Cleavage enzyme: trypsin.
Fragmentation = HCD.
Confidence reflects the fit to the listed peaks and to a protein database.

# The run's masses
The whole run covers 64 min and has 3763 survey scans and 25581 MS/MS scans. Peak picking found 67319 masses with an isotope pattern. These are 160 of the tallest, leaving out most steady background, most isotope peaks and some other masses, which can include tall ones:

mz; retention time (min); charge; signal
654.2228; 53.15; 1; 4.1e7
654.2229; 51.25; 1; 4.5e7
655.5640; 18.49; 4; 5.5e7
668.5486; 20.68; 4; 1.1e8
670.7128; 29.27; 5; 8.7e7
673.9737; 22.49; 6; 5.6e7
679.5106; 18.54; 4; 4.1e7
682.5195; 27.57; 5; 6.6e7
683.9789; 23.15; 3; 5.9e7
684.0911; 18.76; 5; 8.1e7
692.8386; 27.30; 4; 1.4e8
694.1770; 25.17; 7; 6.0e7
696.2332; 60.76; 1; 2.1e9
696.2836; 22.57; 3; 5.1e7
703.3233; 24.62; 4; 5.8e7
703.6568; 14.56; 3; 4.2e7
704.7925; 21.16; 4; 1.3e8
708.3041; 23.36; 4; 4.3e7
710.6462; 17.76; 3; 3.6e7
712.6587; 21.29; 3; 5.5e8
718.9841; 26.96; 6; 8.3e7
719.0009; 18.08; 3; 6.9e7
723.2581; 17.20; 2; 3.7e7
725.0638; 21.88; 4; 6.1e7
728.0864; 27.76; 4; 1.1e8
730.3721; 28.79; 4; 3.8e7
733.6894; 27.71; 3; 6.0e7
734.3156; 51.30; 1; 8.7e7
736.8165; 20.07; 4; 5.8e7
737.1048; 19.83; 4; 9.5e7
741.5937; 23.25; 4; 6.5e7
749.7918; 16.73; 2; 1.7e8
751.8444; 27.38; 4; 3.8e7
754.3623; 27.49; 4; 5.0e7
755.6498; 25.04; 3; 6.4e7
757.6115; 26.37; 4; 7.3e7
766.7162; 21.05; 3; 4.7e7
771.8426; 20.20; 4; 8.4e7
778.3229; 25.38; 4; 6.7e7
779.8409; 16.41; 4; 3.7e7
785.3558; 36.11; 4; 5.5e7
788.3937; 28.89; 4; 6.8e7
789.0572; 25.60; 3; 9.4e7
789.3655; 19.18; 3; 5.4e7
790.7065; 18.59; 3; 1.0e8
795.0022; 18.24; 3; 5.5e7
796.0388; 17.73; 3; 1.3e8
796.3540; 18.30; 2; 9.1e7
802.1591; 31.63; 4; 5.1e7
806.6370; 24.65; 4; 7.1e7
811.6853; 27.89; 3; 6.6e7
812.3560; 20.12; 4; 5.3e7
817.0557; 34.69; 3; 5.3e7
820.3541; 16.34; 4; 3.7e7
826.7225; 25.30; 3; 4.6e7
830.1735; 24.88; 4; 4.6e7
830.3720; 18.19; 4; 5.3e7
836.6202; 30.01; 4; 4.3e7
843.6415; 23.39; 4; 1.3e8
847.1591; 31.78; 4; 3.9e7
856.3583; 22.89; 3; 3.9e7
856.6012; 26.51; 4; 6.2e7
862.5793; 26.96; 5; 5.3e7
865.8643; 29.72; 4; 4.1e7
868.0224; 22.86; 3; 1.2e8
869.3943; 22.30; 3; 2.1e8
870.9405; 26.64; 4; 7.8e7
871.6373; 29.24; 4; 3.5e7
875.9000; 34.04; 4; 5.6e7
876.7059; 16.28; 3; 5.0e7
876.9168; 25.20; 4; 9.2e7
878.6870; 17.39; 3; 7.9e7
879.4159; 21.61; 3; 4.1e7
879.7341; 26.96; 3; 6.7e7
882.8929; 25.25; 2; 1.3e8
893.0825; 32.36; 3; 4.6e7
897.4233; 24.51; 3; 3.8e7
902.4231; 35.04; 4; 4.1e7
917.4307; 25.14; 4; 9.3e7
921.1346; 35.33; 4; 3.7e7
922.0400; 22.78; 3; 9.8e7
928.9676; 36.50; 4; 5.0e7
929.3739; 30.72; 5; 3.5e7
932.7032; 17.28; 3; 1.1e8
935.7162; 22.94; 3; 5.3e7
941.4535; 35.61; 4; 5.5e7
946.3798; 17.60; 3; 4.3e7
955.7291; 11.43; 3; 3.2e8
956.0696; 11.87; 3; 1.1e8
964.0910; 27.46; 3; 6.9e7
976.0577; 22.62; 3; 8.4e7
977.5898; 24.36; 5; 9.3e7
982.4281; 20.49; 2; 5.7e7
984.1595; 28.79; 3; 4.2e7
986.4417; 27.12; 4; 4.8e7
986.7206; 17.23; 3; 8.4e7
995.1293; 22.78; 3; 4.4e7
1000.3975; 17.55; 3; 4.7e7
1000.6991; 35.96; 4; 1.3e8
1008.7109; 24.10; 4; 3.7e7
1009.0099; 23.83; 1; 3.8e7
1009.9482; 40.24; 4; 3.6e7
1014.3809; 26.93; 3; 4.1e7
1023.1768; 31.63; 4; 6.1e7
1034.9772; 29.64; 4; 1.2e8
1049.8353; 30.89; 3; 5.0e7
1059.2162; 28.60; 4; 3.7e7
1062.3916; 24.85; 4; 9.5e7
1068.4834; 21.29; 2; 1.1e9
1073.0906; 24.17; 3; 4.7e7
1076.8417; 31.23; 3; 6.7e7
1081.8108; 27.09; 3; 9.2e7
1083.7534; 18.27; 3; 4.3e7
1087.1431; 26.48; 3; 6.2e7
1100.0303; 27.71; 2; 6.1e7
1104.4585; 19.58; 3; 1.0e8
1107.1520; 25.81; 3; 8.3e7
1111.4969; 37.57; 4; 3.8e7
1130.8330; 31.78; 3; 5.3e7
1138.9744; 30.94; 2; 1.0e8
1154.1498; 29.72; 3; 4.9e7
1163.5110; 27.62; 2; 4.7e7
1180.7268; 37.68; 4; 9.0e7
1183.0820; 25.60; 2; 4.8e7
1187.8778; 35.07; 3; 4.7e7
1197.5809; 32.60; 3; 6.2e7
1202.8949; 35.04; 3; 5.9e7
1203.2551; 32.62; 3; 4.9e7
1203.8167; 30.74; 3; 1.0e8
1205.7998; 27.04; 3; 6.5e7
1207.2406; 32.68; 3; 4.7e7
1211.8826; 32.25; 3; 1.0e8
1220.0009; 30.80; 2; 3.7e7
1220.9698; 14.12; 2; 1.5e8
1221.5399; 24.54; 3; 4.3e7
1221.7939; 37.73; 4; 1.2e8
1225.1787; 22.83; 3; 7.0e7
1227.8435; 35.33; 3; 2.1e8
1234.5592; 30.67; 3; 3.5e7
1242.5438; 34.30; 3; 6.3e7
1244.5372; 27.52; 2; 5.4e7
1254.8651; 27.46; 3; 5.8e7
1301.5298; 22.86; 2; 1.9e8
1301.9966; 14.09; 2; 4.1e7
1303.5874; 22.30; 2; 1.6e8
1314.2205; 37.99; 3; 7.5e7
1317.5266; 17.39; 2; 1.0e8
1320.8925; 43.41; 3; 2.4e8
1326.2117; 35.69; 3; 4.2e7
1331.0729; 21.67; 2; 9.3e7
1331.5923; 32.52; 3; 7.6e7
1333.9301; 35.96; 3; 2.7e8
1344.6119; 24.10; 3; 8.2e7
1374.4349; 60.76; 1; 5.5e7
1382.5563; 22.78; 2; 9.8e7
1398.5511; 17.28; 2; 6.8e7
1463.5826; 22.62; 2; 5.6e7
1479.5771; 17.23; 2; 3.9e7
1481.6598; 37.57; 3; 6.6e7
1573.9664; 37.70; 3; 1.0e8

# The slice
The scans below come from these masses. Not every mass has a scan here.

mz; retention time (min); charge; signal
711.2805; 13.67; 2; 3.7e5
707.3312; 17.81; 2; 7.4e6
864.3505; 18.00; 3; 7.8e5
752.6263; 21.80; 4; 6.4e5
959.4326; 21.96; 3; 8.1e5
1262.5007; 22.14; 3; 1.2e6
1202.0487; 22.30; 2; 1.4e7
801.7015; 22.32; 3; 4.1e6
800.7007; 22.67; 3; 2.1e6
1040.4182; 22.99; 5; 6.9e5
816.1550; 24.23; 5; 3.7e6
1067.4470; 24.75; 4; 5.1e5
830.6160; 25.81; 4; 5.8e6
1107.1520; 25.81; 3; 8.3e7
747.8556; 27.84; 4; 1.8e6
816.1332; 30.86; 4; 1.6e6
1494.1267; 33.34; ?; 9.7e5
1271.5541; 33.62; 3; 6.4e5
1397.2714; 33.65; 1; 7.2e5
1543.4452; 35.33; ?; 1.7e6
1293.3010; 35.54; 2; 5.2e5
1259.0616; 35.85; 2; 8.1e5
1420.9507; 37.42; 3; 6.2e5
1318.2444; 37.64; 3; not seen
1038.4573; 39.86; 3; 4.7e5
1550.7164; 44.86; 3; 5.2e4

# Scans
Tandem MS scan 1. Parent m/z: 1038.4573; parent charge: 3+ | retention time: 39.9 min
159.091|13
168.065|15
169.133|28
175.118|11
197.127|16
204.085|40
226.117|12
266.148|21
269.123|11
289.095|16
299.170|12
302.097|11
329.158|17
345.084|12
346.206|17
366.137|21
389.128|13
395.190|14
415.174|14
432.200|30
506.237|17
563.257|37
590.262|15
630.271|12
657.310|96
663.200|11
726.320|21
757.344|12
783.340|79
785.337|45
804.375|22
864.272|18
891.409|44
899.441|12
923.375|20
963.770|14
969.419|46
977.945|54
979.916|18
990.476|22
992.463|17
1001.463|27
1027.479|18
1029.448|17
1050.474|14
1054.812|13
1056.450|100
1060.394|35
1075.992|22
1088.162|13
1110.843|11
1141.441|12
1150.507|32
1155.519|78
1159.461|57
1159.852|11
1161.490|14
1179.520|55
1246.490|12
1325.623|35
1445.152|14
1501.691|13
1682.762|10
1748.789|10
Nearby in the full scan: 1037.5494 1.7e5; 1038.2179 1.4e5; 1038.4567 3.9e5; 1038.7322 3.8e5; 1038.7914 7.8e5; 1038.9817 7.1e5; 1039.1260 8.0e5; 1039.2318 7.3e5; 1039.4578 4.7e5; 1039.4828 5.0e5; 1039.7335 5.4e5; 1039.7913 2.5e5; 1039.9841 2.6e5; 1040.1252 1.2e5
Explained peaks: 346.206 is y3 +AQK, 506.237 is y4 +C[Carbamidomethyl], 563.257 is y5 +G, 726.320 is y6 +Y, 783.340 is y7 +G, 969.419 is y8 +W, 1056.450 is y9 +S, 1155.519 is y10 +V, 1325.623 is y12 +GI, 977.945 is y18^2+, 1027.479 is y19^2+ +V, 663.200 is b6, 864.272 is b9 +SGG, 1060.394 is b11 +PV, 1159.461 is b12 +V, 1246.490 is b13 +S, 345.084 is b3-H2O, 1141.441 is b12-H2O, 169.133 is internal PV-CO, 197.127 is internal PV, 289.095 is internal C[Carbamidomethyl]Q, 299.170 is internal LQG, 302.097 is internal N[Deamidated]GE, 389.128 is internal SN[Deamidated]GE, 159.091 is immonium W
First choice: DSC[Carbamidomethyl]QGDSGGPVVSN[Deamidated]GELQGIVSWGYGC[Carbamidomethyl]AQK
ID confidence: 85%

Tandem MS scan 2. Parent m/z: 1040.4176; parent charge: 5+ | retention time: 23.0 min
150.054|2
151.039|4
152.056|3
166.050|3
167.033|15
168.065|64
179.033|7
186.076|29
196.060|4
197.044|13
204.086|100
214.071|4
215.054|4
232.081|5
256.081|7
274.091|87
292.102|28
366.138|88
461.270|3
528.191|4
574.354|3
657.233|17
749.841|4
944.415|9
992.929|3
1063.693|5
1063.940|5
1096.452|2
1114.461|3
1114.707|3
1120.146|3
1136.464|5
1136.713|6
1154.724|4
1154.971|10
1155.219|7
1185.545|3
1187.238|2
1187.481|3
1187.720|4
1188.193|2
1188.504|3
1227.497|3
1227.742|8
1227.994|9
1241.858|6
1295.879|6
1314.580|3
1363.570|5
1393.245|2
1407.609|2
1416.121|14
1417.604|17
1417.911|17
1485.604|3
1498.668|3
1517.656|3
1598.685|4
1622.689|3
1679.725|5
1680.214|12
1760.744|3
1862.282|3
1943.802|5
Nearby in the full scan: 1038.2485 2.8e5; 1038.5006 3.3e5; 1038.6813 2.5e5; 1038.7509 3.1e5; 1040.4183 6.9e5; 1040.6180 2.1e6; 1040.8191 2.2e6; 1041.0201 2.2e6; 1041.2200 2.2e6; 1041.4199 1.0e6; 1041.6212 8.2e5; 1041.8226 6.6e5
Explained peaks: no assignments
First choice: unassigned

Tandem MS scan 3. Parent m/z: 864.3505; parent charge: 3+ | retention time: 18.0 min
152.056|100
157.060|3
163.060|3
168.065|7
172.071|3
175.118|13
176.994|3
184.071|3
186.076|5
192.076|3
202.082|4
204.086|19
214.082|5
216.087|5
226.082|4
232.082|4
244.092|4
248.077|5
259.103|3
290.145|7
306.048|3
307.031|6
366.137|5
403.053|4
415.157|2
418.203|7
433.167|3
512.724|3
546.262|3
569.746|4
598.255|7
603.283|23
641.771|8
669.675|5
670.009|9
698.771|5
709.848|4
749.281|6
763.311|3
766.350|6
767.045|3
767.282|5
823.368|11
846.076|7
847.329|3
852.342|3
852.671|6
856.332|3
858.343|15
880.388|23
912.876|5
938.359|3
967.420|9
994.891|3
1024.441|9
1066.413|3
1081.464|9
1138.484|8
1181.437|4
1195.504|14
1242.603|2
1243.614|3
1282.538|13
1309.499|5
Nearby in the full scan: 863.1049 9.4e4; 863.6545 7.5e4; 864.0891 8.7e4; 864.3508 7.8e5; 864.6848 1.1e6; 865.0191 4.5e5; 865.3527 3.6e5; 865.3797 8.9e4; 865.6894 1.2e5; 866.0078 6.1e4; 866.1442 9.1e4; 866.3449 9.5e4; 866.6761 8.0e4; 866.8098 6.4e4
Explained peaks: 967.420 is y9, 1024.441 is y10 +G, 512.724 is y10^2+, 1081.464 is y11 +G, 1195.504 is y12 +N, 598.255 is y12^2+, 858.343 is parent-H2O^3+
First choice: APGS[Phospho]DPFMSSGQGPNGGMGDPYSRAA
ID confidence: 20%
Close rivals: APGSDPFMS[Phospho]SGQGPNGGMGDPYSRAA (20%); APGSDPFMSS[Phospho]GQGPNGGMGDPYSRAA (15%)

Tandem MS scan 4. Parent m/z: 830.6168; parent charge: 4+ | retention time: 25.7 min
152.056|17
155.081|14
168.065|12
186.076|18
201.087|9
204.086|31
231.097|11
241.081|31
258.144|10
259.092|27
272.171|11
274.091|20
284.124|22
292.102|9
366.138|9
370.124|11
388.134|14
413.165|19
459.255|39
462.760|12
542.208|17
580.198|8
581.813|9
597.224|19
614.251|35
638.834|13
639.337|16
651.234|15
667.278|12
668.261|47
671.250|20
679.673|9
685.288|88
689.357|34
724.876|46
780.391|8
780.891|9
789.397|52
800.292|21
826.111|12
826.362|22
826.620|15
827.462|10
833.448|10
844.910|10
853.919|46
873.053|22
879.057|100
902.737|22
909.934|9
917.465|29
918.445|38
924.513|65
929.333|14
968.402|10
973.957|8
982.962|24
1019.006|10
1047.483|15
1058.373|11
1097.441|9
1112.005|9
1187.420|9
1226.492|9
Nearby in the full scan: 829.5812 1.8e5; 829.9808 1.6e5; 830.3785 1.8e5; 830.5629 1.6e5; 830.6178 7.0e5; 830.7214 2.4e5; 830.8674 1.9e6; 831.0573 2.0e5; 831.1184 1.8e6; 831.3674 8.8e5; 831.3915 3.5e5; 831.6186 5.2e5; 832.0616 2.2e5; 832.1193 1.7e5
Explained peaks: 459.255 is y4, 827.462 is y8, 924.513 is y9 +P, 462.760 is y9^2+, 581.813 is y11^2+ +TH, 638.834 is y12^2+ +N, 689.357 is y13^2+ +T, 724.876 is y14^2+ +A, 789.397 is y15^2+ +E, 853.919 is y16^2+ +E, 918.445 is y17^2+ +E, 982.962 is y18^2+ +E, 1047.483 is y19^2+ +E, 1112.005 is y20^2+ +E, 879.057 is y24^3+, 902.737 is y25^3+ +A, 201.087 is b2 +AE, 614.251 is b6, 685.288 is b7 +A, 968.402 is b10 +PGE, 1097.441 is b11 +E, 1226.492 is b12 +E, 258.144 is y2-NH3, 780.391 is y15-H2O^2+, 780.891 is y15-NH3^2+, 844.910 is y16-H2O^2+, 909.934 is y17-NH3^2+, 973.957 is y18-H2O^2+, 597.224 is b6-NH3, 667.278 is b7-H2O, 668.261 is b7-NH3, 826.111 is parent-H2O^4+, 826.362 is parent-NH3^4+, 155.081 is internal PG, 231.097 is internal EE-CO, 241.081 is internal EE-H2O, 259.092 is internal EE, 284.124 is internal PGE, 370.124 is internal EEE-H2O, 388.134 is internal EEE, 413.165 is internal PGEE, 542.208 is internal PGEEE, 671.250 is internal PGEEEE, 639.337 is y12^2+ M+1, 826.620 is parent-NH3^4+ M+1
First choice: AEGNNQAPGEEEEEEEEATNTHPPASLPSQK
ID confidence: 99%

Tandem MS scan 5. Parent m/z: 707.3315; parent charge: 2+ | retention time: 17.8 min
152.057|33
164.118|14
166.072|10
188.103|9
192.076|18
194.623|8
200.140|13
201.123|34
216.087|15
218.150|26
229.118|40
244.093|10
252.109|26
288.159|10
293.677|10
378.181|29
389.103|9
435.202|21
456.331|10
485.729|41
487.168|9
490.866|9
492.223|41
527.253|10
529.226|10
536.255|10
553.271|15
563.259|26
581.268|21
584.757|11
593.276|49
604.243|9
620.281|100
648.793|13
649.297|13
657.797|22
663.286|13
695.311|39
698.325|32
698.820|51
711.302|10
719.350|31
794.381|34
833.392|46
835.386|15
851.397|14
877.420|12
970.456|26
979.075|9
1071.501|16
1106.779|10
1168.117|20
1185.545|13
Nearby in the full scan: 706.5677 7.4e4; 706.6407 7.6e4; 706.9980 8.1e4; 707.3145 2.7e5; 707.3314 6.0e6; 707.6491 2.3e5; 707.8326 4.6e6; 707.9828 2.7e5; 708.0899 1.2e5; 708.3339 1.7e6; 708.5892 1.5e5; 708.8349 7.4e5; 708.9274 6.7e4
Explained peaks: 218.150 is y2 +AK, 378.181 is y3 +C[Carbamidomethyl], 435.202 is y4 +G, 492.223 is y5 +G, 563.259 is y6 +A, 620.281 is y7 +G, 719.350 is y8 +V, 833.392 is y9 +N, 970.456 is y10 +H, 485.729 is y10^2+, 1071.501 is y11 +T, 536.255 is y11^2+, 1185.545 is y12 +N, 593.276 is y12^2+, 657.797 is y13^2+ +E, 229.118 is b2 +VE, 581.268 is b5 +NTH, 695.311 is b6 +N, 794.381 is b7 +V, 851.397 is b8 +G, 200.140 is y2-H2O, 527.253 is y11-H2O^2+, 584.757 is y12-NH3^2+, 648.793 is y13-H2O^2+, 201.123 is a2, 553.271 is a5, 698.325 is parent-H2O^2+, 698.820 is parent-NH3^2+, 244.093 is internal EN, 252.109 is internal HN, 649.297 is y13-H2O^2+ M+1
First choice: VENTHNVGAGGC[Carbamidomethyl]AK
ID confidence: 99%

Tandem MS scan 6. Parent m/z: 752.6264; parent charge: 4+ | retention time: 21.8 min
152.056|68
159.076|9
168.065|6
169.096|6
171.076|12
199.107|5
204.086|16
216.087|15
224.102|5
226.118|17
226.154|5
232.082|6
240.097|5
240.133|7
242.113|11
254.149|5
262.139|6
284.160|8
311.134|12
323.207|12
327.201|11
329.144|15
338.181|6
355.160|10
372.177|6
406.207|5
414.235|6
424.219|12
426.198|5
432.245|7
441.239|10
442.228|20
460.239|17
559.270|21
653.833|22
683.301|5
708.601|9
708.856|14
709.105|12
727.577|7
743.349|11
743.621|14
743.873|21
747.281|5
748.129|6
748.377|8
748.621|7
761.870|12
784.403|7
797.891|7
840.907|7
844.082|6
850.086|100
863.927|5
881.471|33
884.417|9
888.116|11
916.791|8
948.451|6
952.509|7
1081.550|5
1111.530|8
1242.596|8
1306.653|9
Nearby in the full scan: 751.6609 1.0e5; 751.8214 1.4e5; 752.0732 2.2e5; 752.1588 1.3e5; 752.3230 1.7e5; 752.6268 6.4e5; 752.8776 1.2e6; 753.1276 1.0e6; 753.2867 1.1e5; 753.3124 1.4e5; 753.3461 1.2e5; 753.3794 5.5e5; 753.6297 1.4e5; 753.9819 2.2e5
Explained peaks: 262.139 is y2 +DK, 559.270 is y5 +PAE, 881.471 is y8 +PPK, 441.239 is y8^2+, 952.509 is y9 +A, 1081.550 is y10 +E, 1306.653 is y12 +PQ, 653.833 is y12^2+, 761.870 is y14^2+ +SE, 840.907 is y16^2+ +SA, 884.417 is y17^2+ +S, 948.451 is y19^2+ +GA, 1111.530 is y22^2+ +PTQ, 850.086 is y25^3+ +PTK, 916.791 is y27^3+ +SL, 159.076 is b2 +AS, 460.239 is b5 +TSL, 242.113 is b3-H2O, 329.144 is b4-H2O, 442.228 is b5-H2O, 432.245 is a5, 169.096 is internal AP, 199.107 is internal PT, 226.118 is internal PQ, 226.154 is internal KP, 323.207 is internal PPK, 327.201 is internal PTK, 355.160 is internal EPQ, 426.198 is internal PQEA
First choice: ASTSLPTKPTQGASSASEPQEAPPKPAEDK
ID confidence: 90%

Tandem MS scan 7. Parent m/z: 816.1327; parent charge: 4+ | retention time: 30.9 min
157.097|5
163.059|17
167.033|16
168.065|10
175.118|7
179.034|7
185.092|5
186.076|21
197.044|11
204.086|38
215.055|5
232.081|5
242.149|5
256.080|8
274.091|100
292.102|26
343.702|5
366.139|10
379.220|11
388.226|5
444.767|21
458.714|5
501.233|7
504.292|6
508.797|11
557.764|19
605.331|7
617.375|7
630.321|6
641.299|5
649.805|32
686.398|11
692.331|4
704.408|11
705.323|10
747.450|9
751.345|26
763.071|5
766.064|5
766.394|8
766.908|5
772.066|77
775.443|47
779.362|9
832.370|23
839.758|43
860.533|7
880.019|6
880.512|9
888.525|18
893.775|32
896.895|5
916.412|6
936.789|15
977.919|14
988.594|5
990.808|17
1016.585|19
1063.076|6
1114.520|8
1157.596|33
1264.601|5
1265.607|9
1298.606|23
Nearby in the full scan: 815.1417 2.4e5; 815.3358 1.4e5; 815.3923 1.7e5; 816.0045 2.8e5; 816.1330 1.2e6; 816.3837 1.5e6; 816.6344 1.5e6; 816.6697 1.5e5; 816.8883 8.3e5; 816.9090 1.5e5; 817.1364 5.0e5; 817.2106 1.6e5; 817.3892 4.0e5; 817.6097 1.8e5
Explained peaks: 175.118 is y1 +R, 692.331 is y6, 779.362 is y7 +S, 916.412 is y8 +H, 458.714 is y8^2+, 1114.520 is y10 +PT, 557.764 is y10^2+, 1298.606 is y12 +PS, 649.805 is y12^2+, 504.292 is b4, 617.375 is b5 +L, 704.408 is b6 +S, 775.443 is b7 +A, 388.226 is b7^2+, 888.525 is b8 +L, 444.767 is b8^2+, 1016.585 is b9 +Q, 508.797 is b9^2+, 705.323 is y13-NH3^2+, 686.398 is b6-H2O, 343.702 is b6-H2O^2+, 379.220 is b7-H2O^2+, 747.450 is a7, 860.533 is a8, 988.594 is a9, 168.065 is oxonium HexNAc-2H2O, 186.076 is oxonium HexNAc-H2O, 204.086 is oxonium HexNAc, 274.091 is oxonium NeuAc-H2O, 292.102 is oxonium NeuAc, 366.139 is oxonium HexHexNAc, 772.066 is Y0^3+, 839.758 is Y1^3+, 1157.596 is Y0^2+, 157.097 is internal PS-CO, 185.092 is internal PS, 242.149 is internal LQ
First choice: RTFVLSALQPSPTHSSSNTQR plus O-linked sugar of composition HexNAc1Hex1NeuAc2 (+947.323 Da), site not determined
ID confidence: 90%

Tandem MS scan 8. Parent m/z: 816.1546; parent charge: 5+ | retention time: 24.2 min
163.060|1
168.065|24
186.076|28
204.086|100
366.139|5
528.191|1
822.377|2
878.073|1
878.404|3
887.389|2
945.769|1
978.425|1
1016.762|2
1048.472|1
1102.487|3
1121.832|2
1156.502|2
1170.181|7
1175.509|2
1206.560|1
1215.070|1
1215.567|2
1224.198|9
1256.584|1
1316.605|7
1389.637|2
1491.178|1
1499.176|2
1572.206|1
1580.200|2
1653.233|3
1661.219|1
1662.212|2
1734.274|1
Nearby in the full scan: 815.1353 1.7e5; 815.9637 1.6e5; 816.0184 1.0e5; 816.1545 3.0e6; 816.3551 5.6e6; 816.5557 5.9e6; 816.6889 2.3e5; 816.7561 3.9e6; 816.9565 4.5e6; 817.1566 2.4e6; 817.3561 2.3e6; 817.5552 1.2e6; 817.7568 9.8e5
Explained peaks: no assignments
First choice: unassigned

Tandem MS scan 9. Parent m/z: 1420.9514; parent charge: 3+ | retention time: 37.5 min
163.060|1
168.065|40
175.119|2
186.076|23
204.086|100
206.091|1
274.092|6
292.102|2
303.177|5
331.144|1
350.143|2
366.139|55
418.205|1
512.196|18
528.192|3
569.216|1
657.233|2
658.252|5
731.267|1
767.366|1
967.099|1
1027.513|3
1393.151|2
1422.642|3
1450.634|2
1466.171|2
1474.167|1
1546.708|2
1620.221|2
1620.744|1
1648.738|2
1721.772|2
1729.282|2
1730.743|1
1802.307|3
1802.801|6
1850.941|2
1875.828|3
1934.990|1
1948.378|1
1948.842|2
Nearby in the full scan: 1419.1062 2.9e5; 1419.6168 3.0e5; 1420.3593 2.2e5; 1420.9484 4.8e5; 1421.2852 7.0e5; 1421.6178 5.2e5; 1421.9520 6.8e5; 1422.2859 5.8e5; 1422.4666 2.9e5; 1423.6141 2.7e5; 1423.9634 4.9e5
Explained peaks: 175.119 is y1 +R, 303.177 is y3 +GA, 418.205 is y4 +D, 767.366 is y7 +TTF, 331.144 is b3 +GLC[Carbamidomethyl], 168.065 is oxonium HexNAc-2H2O, 186.076 is oxonium HexNAc-H2O, 204.086 is oxonium HexNAc, 274.092 is oxonium NeuAc-H2O, 292.102 is oxonium NeuAc, 366.139 is oxonium HexHexNAc, 512.196 is oxonium HexHexNAcFuc, 528.192 is oxonium Hex2HexNAc, 657.233 is oxonium HexHexNAcNeuAc, 1027.513 is Y1^2+, 1850.941 is Y0
First choice: GLC[Carbamidomethyl]VLSVGANLTTFDGAR plus an N-glycan near 2409 Da; its composition is open, taking the precursor as the M+1 isotope peak
ID confidence: 90%

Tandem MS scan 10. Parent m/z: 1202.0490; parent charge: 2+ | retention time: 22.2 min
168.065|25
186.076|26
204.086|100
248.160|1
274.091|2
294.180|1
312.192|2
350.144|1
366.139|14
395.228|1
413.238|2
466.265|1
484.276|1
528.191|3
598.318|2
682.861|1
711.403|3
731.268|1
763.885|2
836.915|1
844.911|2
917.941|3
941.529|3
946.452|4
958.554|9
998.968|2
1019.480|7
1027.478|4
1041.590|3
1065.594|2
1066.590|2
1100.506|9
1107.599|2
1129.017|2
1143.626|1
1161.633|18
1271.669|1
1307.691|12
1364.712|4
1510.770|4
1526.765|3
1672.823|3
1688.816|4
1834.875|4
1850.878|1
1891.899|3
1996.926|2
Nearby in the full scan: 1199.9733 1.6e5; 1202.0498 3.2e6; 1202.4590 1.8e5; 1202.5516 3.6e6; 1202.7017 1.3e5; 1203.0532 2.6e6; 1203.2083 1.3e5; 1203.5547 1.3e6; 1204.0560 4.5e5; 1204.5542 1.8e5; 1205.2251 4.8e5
Explained peaks: 248.160 is y2 +TK, 312.192 is b3 +TPL, 413.238 is b4 +T, 484.276 is b5 +A, 598.318 is b6 +N, 711.403 is b7 +I, 294.180 is b3-H2O, 395.228 is b4-H2O, 466.265 is b5-H2O, 168.065 is oxonium HexNAc-2H2O, 186.076 is oxonium HexNAc-H2O, 204.086 is oxonium HexNAc, 366.139 is oxonium HexHexNAc, 528.191 is oxonium Hex2HexNAc, 682.861 is Y2^2+, 763.885 is Y3^2+, 844.911 is Y4^2+, 958.554 is Y0, 1161.633 is Y1, 1307.691 is Y1+Fuc, 1364.712 is Y2, 1510.770 is Y2+Fuc, 1526.765 is Y3, 1688.816 is Y4, 1850.878 is Y5
First choice: TPLTAN[Glycan:HexNAc4Hex3Fuc1]ITK
ID confidence: 90%

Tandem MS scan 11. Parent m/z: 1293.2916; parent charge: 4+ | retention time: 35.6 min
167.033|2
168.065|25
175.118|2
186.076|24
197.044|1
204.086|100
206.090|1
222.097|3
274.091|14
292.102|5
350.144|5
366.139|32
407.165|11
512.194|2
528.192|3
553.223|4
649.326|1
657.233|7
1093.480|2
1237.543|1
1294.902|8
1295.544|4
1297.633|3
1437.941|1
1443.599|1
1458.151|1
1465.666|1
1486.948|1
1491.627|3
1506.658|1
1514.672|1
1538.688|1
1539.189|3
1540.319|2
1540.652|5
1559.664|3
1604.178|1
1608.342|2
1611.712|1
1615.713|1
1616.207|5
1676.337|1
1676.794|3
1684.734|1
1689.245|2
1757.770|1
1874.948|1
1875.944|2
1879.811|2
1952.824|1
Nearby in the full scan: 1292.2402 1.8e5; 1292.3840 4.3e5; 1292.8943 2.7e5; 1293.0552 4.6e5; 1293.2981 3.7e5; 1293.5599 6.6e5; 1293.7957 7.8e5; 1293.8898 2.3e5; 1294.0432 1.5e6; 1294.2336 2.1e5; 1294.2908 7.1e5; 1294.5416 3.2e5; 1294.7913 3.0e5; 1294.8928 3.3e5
Explained peaks: no assignments
First choice: unassigned

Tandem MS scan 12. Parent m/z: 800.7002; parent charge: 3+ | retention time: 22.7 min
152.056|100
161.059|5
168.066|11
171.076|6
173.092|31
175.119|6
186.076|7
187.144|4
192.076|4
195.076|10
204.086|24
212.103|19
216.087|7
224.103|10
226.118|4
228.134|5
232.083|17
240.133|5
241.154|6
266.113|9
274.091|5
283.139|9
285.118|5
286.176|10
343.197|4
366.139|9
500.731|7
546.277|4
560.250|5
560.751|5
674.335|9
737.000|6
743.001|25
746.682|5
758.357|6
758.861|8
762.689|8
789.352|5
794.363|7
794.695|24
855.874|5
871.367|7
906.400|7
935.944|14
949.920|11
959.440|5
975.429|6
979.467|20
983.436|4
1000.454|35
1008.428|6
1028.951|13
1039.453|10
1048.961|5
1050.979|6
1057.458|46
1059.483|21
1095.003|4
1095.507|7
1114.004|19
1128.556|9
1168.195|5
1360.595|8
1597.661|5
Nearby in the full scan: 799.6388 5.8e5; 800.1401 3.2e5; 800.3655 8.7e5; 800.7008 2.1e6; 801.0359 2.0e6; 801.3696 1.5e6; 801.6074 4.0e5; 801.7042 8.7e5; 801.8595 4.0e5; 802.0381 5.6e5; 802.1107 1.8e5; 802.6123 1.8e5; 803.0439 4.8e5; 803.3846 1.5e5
Explained peaks: 175.119 is y1 +R, 546.277 is y4 +HFS, 674.335 is y5 +Q, 789.352 is y6 +D, 1000.454 is y8 +PN, 500.731 is y8^2+, 1128.556 is y9 +K, 758.357 is y12^2+ +C[Carbamidomethyl]QV, 935.944 is y16^2+, 979.467 is y17^2+ +S, 1059.483 is y18^2+ +C[Carbamidomethyl], 1095.003 is y19^2+ +A, 762.689 is y20^3+ +P, 212.103 is b2 +NP, 283.139 is b3 +A, 983.436 is y8-NH3, 1050.979 is y18-NH3^2+, 195.076 is b2-NH3, 266.113 is b3-NH3, 794.695 is parent-H2O^3+, 758.861 is y12^2+ M+1, 1095.507 is y19^2+ M+1
First choice: NPAC[Carbamidomethyl]SGANIC[Carbamidomethyl]QVKPNDQHFSR
ID confidence: 99%

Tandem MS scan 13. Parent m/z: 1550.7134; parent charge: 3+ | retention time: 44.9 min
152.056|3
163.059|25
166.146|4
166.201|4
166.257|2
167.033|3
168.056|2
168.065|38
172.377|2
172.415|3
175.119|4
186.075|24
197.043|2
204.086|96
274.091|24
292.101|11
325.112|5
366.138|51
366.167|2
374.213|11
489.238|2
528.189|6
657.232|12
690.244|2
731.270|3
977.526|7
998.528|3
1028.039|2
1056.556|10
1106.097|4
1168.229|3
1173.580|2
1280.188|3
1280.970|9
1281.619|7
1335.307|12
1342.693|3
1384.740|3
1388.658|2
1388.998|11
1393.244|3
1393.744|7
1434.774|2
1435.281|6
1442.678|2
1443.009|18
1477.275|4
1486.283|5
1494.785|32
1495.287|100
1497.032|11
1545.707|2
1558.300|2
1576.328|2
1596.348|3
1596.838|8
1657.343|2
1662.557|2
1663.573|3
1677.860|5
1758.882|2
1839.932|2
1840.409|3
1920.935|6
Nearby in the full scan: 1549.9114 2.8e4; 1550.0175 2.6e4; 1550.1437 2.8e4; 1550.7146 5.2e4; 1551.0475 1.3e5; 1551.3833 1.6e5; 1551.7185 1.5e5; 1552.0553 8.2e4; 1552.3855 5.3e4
Explained peaks: 175.119 is y1 +R, 374.213 is y3 +AQ, 489.238 is y4 +D, 998.528 is y9, 977.526 is y18^2+, 1028.039 is y19^2+ +T, 1056.556 is y20^2+ +G, 1106.097 is y21^2+ +V, 168.065 is oxonium HexNAc-2H2O, 186.075 is oxonium HexNAc-H2O, 204.086 is oxonium HexNAc, 366.138 is oxonium HexHexNAc, 528.189 is oxonium Hex2HexNAc, 1393.244 is Y0^2+, 1494.785 is Y1^2+, 1596.348 is Y2^2+, 1393.744 is Y0^2+ M+1, 1495.287 is Y1^2+ M+1, 1596.838 is Y2^2+ M+1
First choice: LNFSLVGTPLSAFGNLRPVLAEDAQR, glycosylated (about 1865 Da of glycan, composition uncertain)
ID confidence: 90%

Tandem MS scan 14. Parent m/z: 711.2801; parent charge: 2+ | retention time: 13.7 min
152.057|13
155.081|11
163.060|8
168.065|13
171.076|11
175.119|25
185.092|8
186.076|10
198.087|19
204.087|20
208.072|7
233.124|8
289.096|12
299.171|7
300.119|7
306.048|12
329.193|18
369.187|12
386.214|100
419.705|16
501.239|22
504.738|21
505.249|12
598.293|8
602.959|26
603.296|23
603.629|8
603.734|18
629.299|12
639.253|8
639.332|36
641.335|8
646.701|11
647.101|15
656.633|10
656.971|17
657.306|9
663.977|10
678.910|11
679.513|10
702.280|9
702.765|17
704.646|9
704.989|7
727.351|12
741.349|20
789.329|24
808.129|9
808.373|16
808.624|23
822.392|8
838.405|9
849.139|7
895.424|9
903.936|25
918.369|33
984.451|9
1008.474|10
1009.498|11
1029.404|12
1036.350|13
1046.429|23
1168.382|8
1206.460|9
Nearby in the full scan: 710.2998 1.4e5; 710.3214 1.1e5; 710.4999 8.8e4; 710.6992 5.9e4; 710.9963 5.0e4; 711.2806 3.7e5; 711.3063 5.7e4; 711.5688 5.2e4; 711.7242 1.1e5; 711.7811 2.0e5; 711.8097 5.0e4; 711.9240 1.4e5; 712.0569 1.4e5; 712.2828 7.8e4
Explained peaks: 175.119 is y1 +R, 386.214 is y3 +PN, 501.239 is y4 +D, 629.299 is y5 +Q, 789.329 is y6 +C[Carbamidomethyl], 918.369 is y7 +E, 1046.429 is y8 +Q, 1206.460 is y9 +C[Carbamidomethyl], 603.734 is y9^2+, 639.253 is y10^2+ +A, 1036.350 is b9, 369.187 is y3-NH3, 1029.404 is y8-NH3, 198.087 is b3-H2O, 702.280 is parent-H2O^2+, 702.765 is parent-NH3^2+
First choice: GSAC[Carbamidomethyl]QEC[Carbamidomethyl]QDPNR
ID confidence: 99%

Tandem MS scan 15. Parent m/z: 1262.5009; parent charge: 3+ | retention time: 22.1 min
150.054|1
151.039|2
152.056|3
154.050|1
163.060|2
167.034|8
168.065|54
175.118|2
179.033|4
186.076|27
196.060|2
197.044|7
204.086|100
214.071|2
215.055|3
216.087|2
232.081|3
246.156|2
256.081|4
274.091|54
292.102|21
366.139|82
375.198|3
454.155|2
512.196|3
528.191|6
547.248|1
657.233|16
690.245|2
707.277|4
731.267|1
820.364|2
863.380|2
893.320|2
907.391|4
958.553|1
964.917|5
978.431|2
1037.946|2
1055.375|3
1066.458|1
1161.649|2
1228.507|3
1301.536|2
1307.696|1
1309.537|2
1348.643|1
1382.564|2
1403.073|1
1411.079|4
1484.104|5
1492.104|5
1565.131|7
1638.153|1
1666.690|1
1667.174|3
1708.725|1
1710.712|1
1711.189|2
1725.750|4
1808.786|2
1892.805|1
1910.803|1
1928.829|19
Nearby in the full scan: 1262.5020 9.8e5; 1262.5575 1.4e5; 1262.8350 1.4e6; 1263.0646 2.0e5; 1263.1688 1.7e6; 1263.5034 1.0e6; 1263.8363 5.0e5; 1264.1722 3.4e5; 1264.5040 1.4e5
Explained peaks: 175.118 is y1 +R, 246.156 is y2 +A, 375.198 is y3 +E, 547.248 is y5 +GD, 707.277 is y6 +C[Carbamidomethyl], 820.364 is y7 +I, 907.391 is y8 +S, 978.431 is y9 +A, 690.245 is y6-NH3, 168.065 is oxonium HexNAc-2H2O, 186.076 is oxonium HexNAc-H2O, 204.086 is oxonium HexNAc, 274.091 is oxonium NeuAc-H2O, 292.102 is oxonium NeuAc, 366.139 is oxonium HexHexNAc, 512.196 is oxonium HexHexNAcFuc, 528.191 is oxonium Hex2HexNAc, 657.233 is oxonium HexHexNAcNeuAc, 863.380 is Y0^2+, 964.917 is Y1^2+, 1037.946 is Y1+Fuc^2+, 1066.458 is Y2^2+, 1228.507 is Y4^2+, 1309.537 is Y5^2+, 1725.750 is Y0, 1928.829 is Y1
First choice: LTSC[Carbamidomethyl]ATN[Glycan:HexNAc4Hex5Fuc1NeuAc1]ASIC[Carbamidomethyl]GDEAR
ID confidence: 90%

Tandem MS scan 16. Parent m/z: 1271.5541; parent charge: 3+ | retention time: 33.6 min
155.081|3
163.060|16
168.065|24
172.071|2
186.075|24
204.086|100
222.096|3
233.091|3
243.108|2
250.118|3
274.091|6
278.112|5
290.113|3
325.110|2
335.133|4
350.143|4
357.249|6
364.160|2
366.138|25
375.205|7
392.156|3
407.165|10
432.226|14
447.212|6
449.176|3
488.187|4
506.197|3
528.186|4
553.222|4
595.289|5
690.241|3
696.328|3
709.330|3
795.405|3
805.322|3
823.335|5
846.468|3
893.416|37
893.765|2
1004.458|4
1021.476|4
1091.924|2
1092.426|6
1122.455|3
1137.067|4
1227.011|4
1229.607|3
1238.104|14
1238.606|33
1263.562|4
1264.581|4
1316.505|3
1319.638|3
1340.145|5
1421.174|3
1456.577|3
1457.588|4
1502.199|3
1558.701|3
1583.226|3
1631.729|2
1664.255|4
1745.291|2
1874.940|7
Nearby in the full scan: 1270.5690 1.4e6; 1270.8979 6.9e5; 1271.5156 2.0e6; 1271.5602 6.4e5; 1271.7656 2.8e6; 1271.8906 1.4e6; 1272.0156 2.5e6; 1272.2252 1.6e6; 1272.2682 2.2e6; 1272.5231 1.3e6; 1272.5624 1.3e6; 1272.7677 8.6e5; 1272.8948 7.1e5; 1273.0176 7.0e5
Explained peaks: no assignments
First choice: unknown

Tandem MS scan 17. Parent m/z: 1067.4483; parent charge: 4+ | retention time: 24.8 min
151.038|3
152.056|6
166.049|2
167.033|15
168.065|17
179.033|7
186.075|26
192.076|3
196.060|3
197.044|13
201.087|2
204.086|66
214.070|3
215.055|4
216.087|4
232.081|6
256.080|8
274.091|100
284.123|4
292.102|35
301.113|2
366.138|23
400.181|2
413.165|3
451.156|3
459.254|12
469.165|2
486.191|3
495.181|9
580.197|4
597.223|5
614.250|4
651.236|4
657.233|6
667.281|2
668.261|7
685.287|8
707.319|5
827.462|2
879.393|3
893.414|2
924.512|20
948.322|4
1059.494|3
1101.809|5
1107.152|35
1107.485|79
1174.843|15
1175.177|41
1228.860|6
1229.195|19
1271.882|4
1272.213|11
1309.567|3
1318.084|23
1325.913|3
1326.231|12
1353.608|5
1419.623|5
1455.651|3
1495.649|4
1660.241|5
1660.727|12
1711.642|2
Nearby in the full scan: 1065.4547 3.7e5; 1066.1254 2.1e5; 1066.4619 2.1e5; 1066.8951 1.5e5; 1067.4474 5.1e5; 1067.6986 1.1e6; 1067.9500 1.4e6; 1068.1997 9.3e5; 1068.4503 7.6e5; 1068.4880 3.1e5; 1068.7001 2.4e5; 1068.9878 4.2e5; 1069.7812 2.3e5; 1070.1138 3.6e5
Explained peaks: no assignments
First choice: unidentified

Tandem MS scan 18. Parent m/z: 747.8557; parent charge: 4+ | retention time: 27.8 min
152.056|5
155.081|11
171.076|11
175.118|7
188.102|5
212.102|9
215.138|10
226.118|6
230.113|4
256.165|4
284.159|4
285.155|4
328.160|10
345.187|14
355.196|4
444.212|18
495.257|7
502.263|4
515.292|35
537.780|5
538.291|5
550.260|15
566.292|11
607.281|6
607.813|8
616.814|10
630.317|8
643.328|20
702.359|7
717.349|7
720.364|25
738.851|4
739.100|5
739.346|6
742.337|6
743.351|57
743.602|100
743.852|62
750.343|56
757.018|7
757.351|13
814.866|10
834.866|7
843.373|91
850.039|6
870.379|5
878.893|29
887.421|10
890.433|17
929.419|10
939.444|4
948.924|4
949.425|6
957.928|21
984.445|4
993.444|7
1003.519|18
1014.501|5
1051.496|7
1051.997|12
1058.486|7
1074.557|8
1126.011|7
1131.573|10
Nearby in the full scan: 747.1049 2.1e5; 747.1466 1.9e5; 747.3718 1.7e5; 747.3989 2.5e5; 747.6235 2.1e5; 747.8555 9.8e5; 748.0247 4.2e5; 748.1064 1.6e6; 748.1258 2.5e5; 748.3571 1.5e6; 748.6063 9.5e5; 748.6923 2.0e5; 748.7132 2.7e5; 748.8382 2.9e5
Explained peaks: 175.118 is y1 +R, 345.187 is y3 +P[Oxidation]G, 515.292 is y5 +GL, 630.317 is y6 +D, 717.349 is y7 +S, 887.421 is y9 +P[Oxidation]G, 444.212 is y9^2+, 1058.486 is y11 +GN, 750.343 is y15^2+, 814.866 is y16^2+ +E, 843.373 is y17^2+ +G, 878.893 is y18^2+ +A, 929.419 is y19^2+ +T, 957.928 is y20^2+ +G, 993.444 is y21^2+ +A, 757.018 is y24^3+ +P[Oxidation]GL, 155.081 is b2 +GP, 550.260 is b6, 607.281 is b7 +G, 720.364 is b8 +L, 890.433 is b10 +P[Oxidation]G, 1003.519 is b11 +L, 1074.557 is b12 +A, 1131.573 is b13 +G, 1051.496 is b23^2+, 328.160 is y3-NH3, 757.351 is y8-NH3, 834.866 is y17-NH3^2+, 948.924 is y20-H2O^2+, 1126.011 is y24-H2O^2+, 702.359 is b8-H2O, 743.351 is parent-H2O^4+, 743.602 is parent-NH3^4+, 171.076 is internal P[Oxidation]G, 212.102 is internal AGT-H2O, 226.118 is internal PQ, 230.113 is internal AGT, 284.159 is internal GLP[Oxidation], 355.196 is internal P[Oxidation]GLA, 566.292 is internal P[Oxidation]GPQGL, 743.852 is parent-NH3^4+ M+1, 949.425 is y20-H2O^2+ M+1, 1051.997 is b23^2+ M+1
First choice: GPP[Oxidation]GPQGLP[Oxidation]GLAGTAGEP[Oxidation]GRDGNP[Oxidation]GSDGLP[Oxidation]GR
ID confidence: 60%

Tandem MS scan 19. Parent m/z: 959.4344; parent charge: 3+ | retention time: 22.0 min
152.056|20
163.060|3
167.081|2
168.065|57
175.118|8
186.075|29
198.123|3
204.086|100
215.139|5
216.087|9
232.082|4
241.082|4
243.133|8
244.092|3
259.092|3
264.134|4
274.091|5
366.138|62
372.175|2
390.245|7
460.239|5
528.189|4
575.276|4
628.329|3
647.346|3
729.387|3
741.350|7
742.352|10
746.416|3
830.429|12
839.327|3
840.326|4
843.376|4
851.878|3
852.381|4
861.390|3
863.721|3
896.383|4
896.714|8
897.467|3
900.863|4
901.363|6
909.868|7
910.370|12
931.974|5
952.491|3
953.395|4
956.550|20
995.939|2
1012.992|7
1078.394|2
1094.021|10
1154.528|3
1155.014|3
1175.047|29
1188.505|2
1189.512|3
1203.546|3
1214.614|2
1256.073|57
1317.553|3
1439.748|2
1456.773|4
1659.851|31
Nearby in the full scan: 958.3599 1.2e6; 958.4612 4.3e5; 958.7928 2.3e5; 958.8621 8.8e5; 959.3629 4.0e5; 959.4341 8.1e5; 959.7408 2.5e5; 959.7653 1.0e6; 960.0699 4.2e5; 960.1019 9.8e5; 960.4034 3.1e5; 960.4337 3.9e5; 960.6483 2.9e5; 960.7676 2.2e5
Explained peaks: 175.118 is y1 +R, 390.245 is y3 +SK, 647.346 is y6 +AAD, 746.416 is y7 +V, 956.550 is y9 +PI, 729.387 is y7-NH3, 168.065 is oxonium HexNAc-2H2O, 186.075 is oxonium HexNAc-H2O, 204.086 is oxonium HexNAc, 366.138 is oxonium HexHexNAc, 528.189 is oxonium Hex2HexNAc, 830.429 is Y1^2+, 931.974 is Y2^2+, 1012.992 is Y3^2+, 1094.021 is Y4^2+, 1175.047 is Y5^2+, 1456.773 is Y0, 1659.851 is Y1
First choice: LN[Glycan:HexNAc3Hex5]GTDPIVAADSKR
ID confidence: 90%

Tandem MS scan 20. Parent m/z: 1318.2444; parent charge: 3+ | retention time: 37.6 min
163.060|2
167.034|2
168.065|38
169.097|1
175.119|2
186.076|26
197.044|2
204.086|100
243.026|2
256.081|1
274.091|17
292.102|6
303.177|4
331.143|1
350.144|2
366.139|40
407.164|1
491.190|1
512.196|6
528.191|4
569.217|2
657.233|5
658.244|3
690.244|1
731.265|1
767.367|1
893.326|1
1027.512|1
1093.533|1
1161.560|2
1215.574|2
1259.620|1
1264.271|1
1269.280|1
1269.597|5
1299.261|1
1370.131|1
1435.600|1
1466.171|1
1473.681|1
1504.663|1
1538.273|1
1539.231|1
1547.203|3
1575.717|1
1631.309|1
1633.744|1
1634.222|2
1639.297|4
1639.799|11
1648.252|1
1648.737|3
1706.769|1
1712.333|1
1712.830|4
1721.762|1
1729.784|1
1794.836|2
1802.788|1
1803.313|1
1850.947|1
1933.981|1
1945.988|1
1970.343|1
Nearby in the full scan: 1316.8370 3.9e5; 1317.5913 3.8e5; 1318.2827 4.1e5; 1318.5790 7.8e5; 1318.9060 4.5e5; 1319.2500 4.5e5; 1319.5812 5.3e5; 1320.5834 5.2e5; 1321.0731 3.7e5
Explained peaks: 175.119 is y1 +R, 303.177 is y3 +GA, 767.367 is y7, 331.143 is b3 +GLC[Carbamidomethyl], 168.065 is oxonium HexNAc-2H2O, 186.076 is oxonium HexNAc-H2O, 204.086 is oxonium HexNAc, 274.091 is oxonium NeuAc-H2O, 292.102 is oxonium NeuAc, 366.139 is oxonium HexHexNAc, 512.196 is oxonium HexHexNAcFuc, 528.191 is oxonium Hex2HexNAc, 657.233 is oxonium HexHexNAcNeuAc, 1027.512 is Y1^2+, 1850.947 is Y0
First choice: GLC[Carbamidomethyl]VLSVGAN[Glycan:HexNAc5Hex4Fuc1NeuAc1]LTTFDGAR as its M+1 isotope
ID confidence: 90%

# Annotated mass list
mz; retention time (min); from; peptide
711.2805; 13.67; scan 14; GSAC[Carbamidomethyl]QEC[Carbamidomethyl]QDPNR
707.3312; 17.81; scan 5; VENTHNVGAGGC[Carbamidomethyl]AK
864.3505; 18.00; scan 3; APGS[Phospho]DPFMSSGQGPNGGMGDPYSRAA (only a guess)
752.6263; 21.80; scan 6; ASTSLPTKPTQGASSASEPQEAPPKPAEDK
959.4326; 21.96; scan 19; LN[Glycan:HexNAc3Hex5]GTDPIVAADSKR
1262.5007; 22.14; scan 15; LTSC[Carbamidomethyl]ATN[Glycan:HexNAc4Hex5Fuc1NeuAc1]ASIC[Carbamidomethyl]GDEAR
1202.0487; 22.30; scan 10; TPLTAN[Glycan:HexNAc4Hex3Fuc1]ITK
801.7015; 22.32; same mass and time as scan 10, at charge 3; TPLTAN[Glycan:HexNAc4Hex3Fuc1]ITK
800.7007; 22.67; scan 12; NPAC[Carbamidomethyl]SGANIC[Carbamidomethyl]QVKPNDQHFSR
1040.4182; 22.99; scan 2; no label
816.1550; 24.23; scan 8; no label
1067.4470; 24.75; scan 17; no label
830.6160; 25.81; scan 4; AEGNNQAPGEEEEEEEEATNTHPPASLPSQK
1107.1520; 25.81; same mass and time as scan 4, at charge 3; AEGNNQAPGEEEEEEEEATNTHPPASLPSQK
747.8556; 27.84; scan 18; GPP[Oxidation]GPQGLP[Oxidation]GLAGTAGEP[Oxidation]GRDGNP[Oxidation]GSDGLP[Oxidation]GR (uncertain)
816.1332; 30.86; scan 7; RTFVLSALQPSPTHSSSNTQR, carrying O-linked sugar of composition HexNAc1Hex1NeuAc2 (+947.323 Da) at an undetermined site
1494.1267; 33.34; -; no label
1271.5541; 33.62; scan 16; no label
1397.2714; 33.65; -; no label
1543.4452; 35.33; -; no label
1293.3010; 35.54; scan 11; no label
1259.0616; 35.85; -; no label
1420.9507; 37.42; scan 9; GLC[Carbamidomethyl]VLSVGANLTTFDGAR carrying about 2409 Da of N-glycan of unsettled composition, taking the precursor as the M+1 isotope peak
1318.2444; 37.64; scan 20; GLC[Carbamidomethyl]VLSVGAN[Glycan:HexNAc5Hex4Fuc1NeuAc1]LTTFDGAR as its M+1 isotope
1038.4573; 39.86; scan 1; DSC[Carbamidomethyl]QGDSGGPVVSN[Deamidated]GELQGIVSWGYGC[Carbamidomethyl]AQK
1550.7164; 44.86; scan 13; LNFSLVGTPLSAFGNLRPVLAEDAQR carrying about 1865 Da of N-glycan of unsettled composition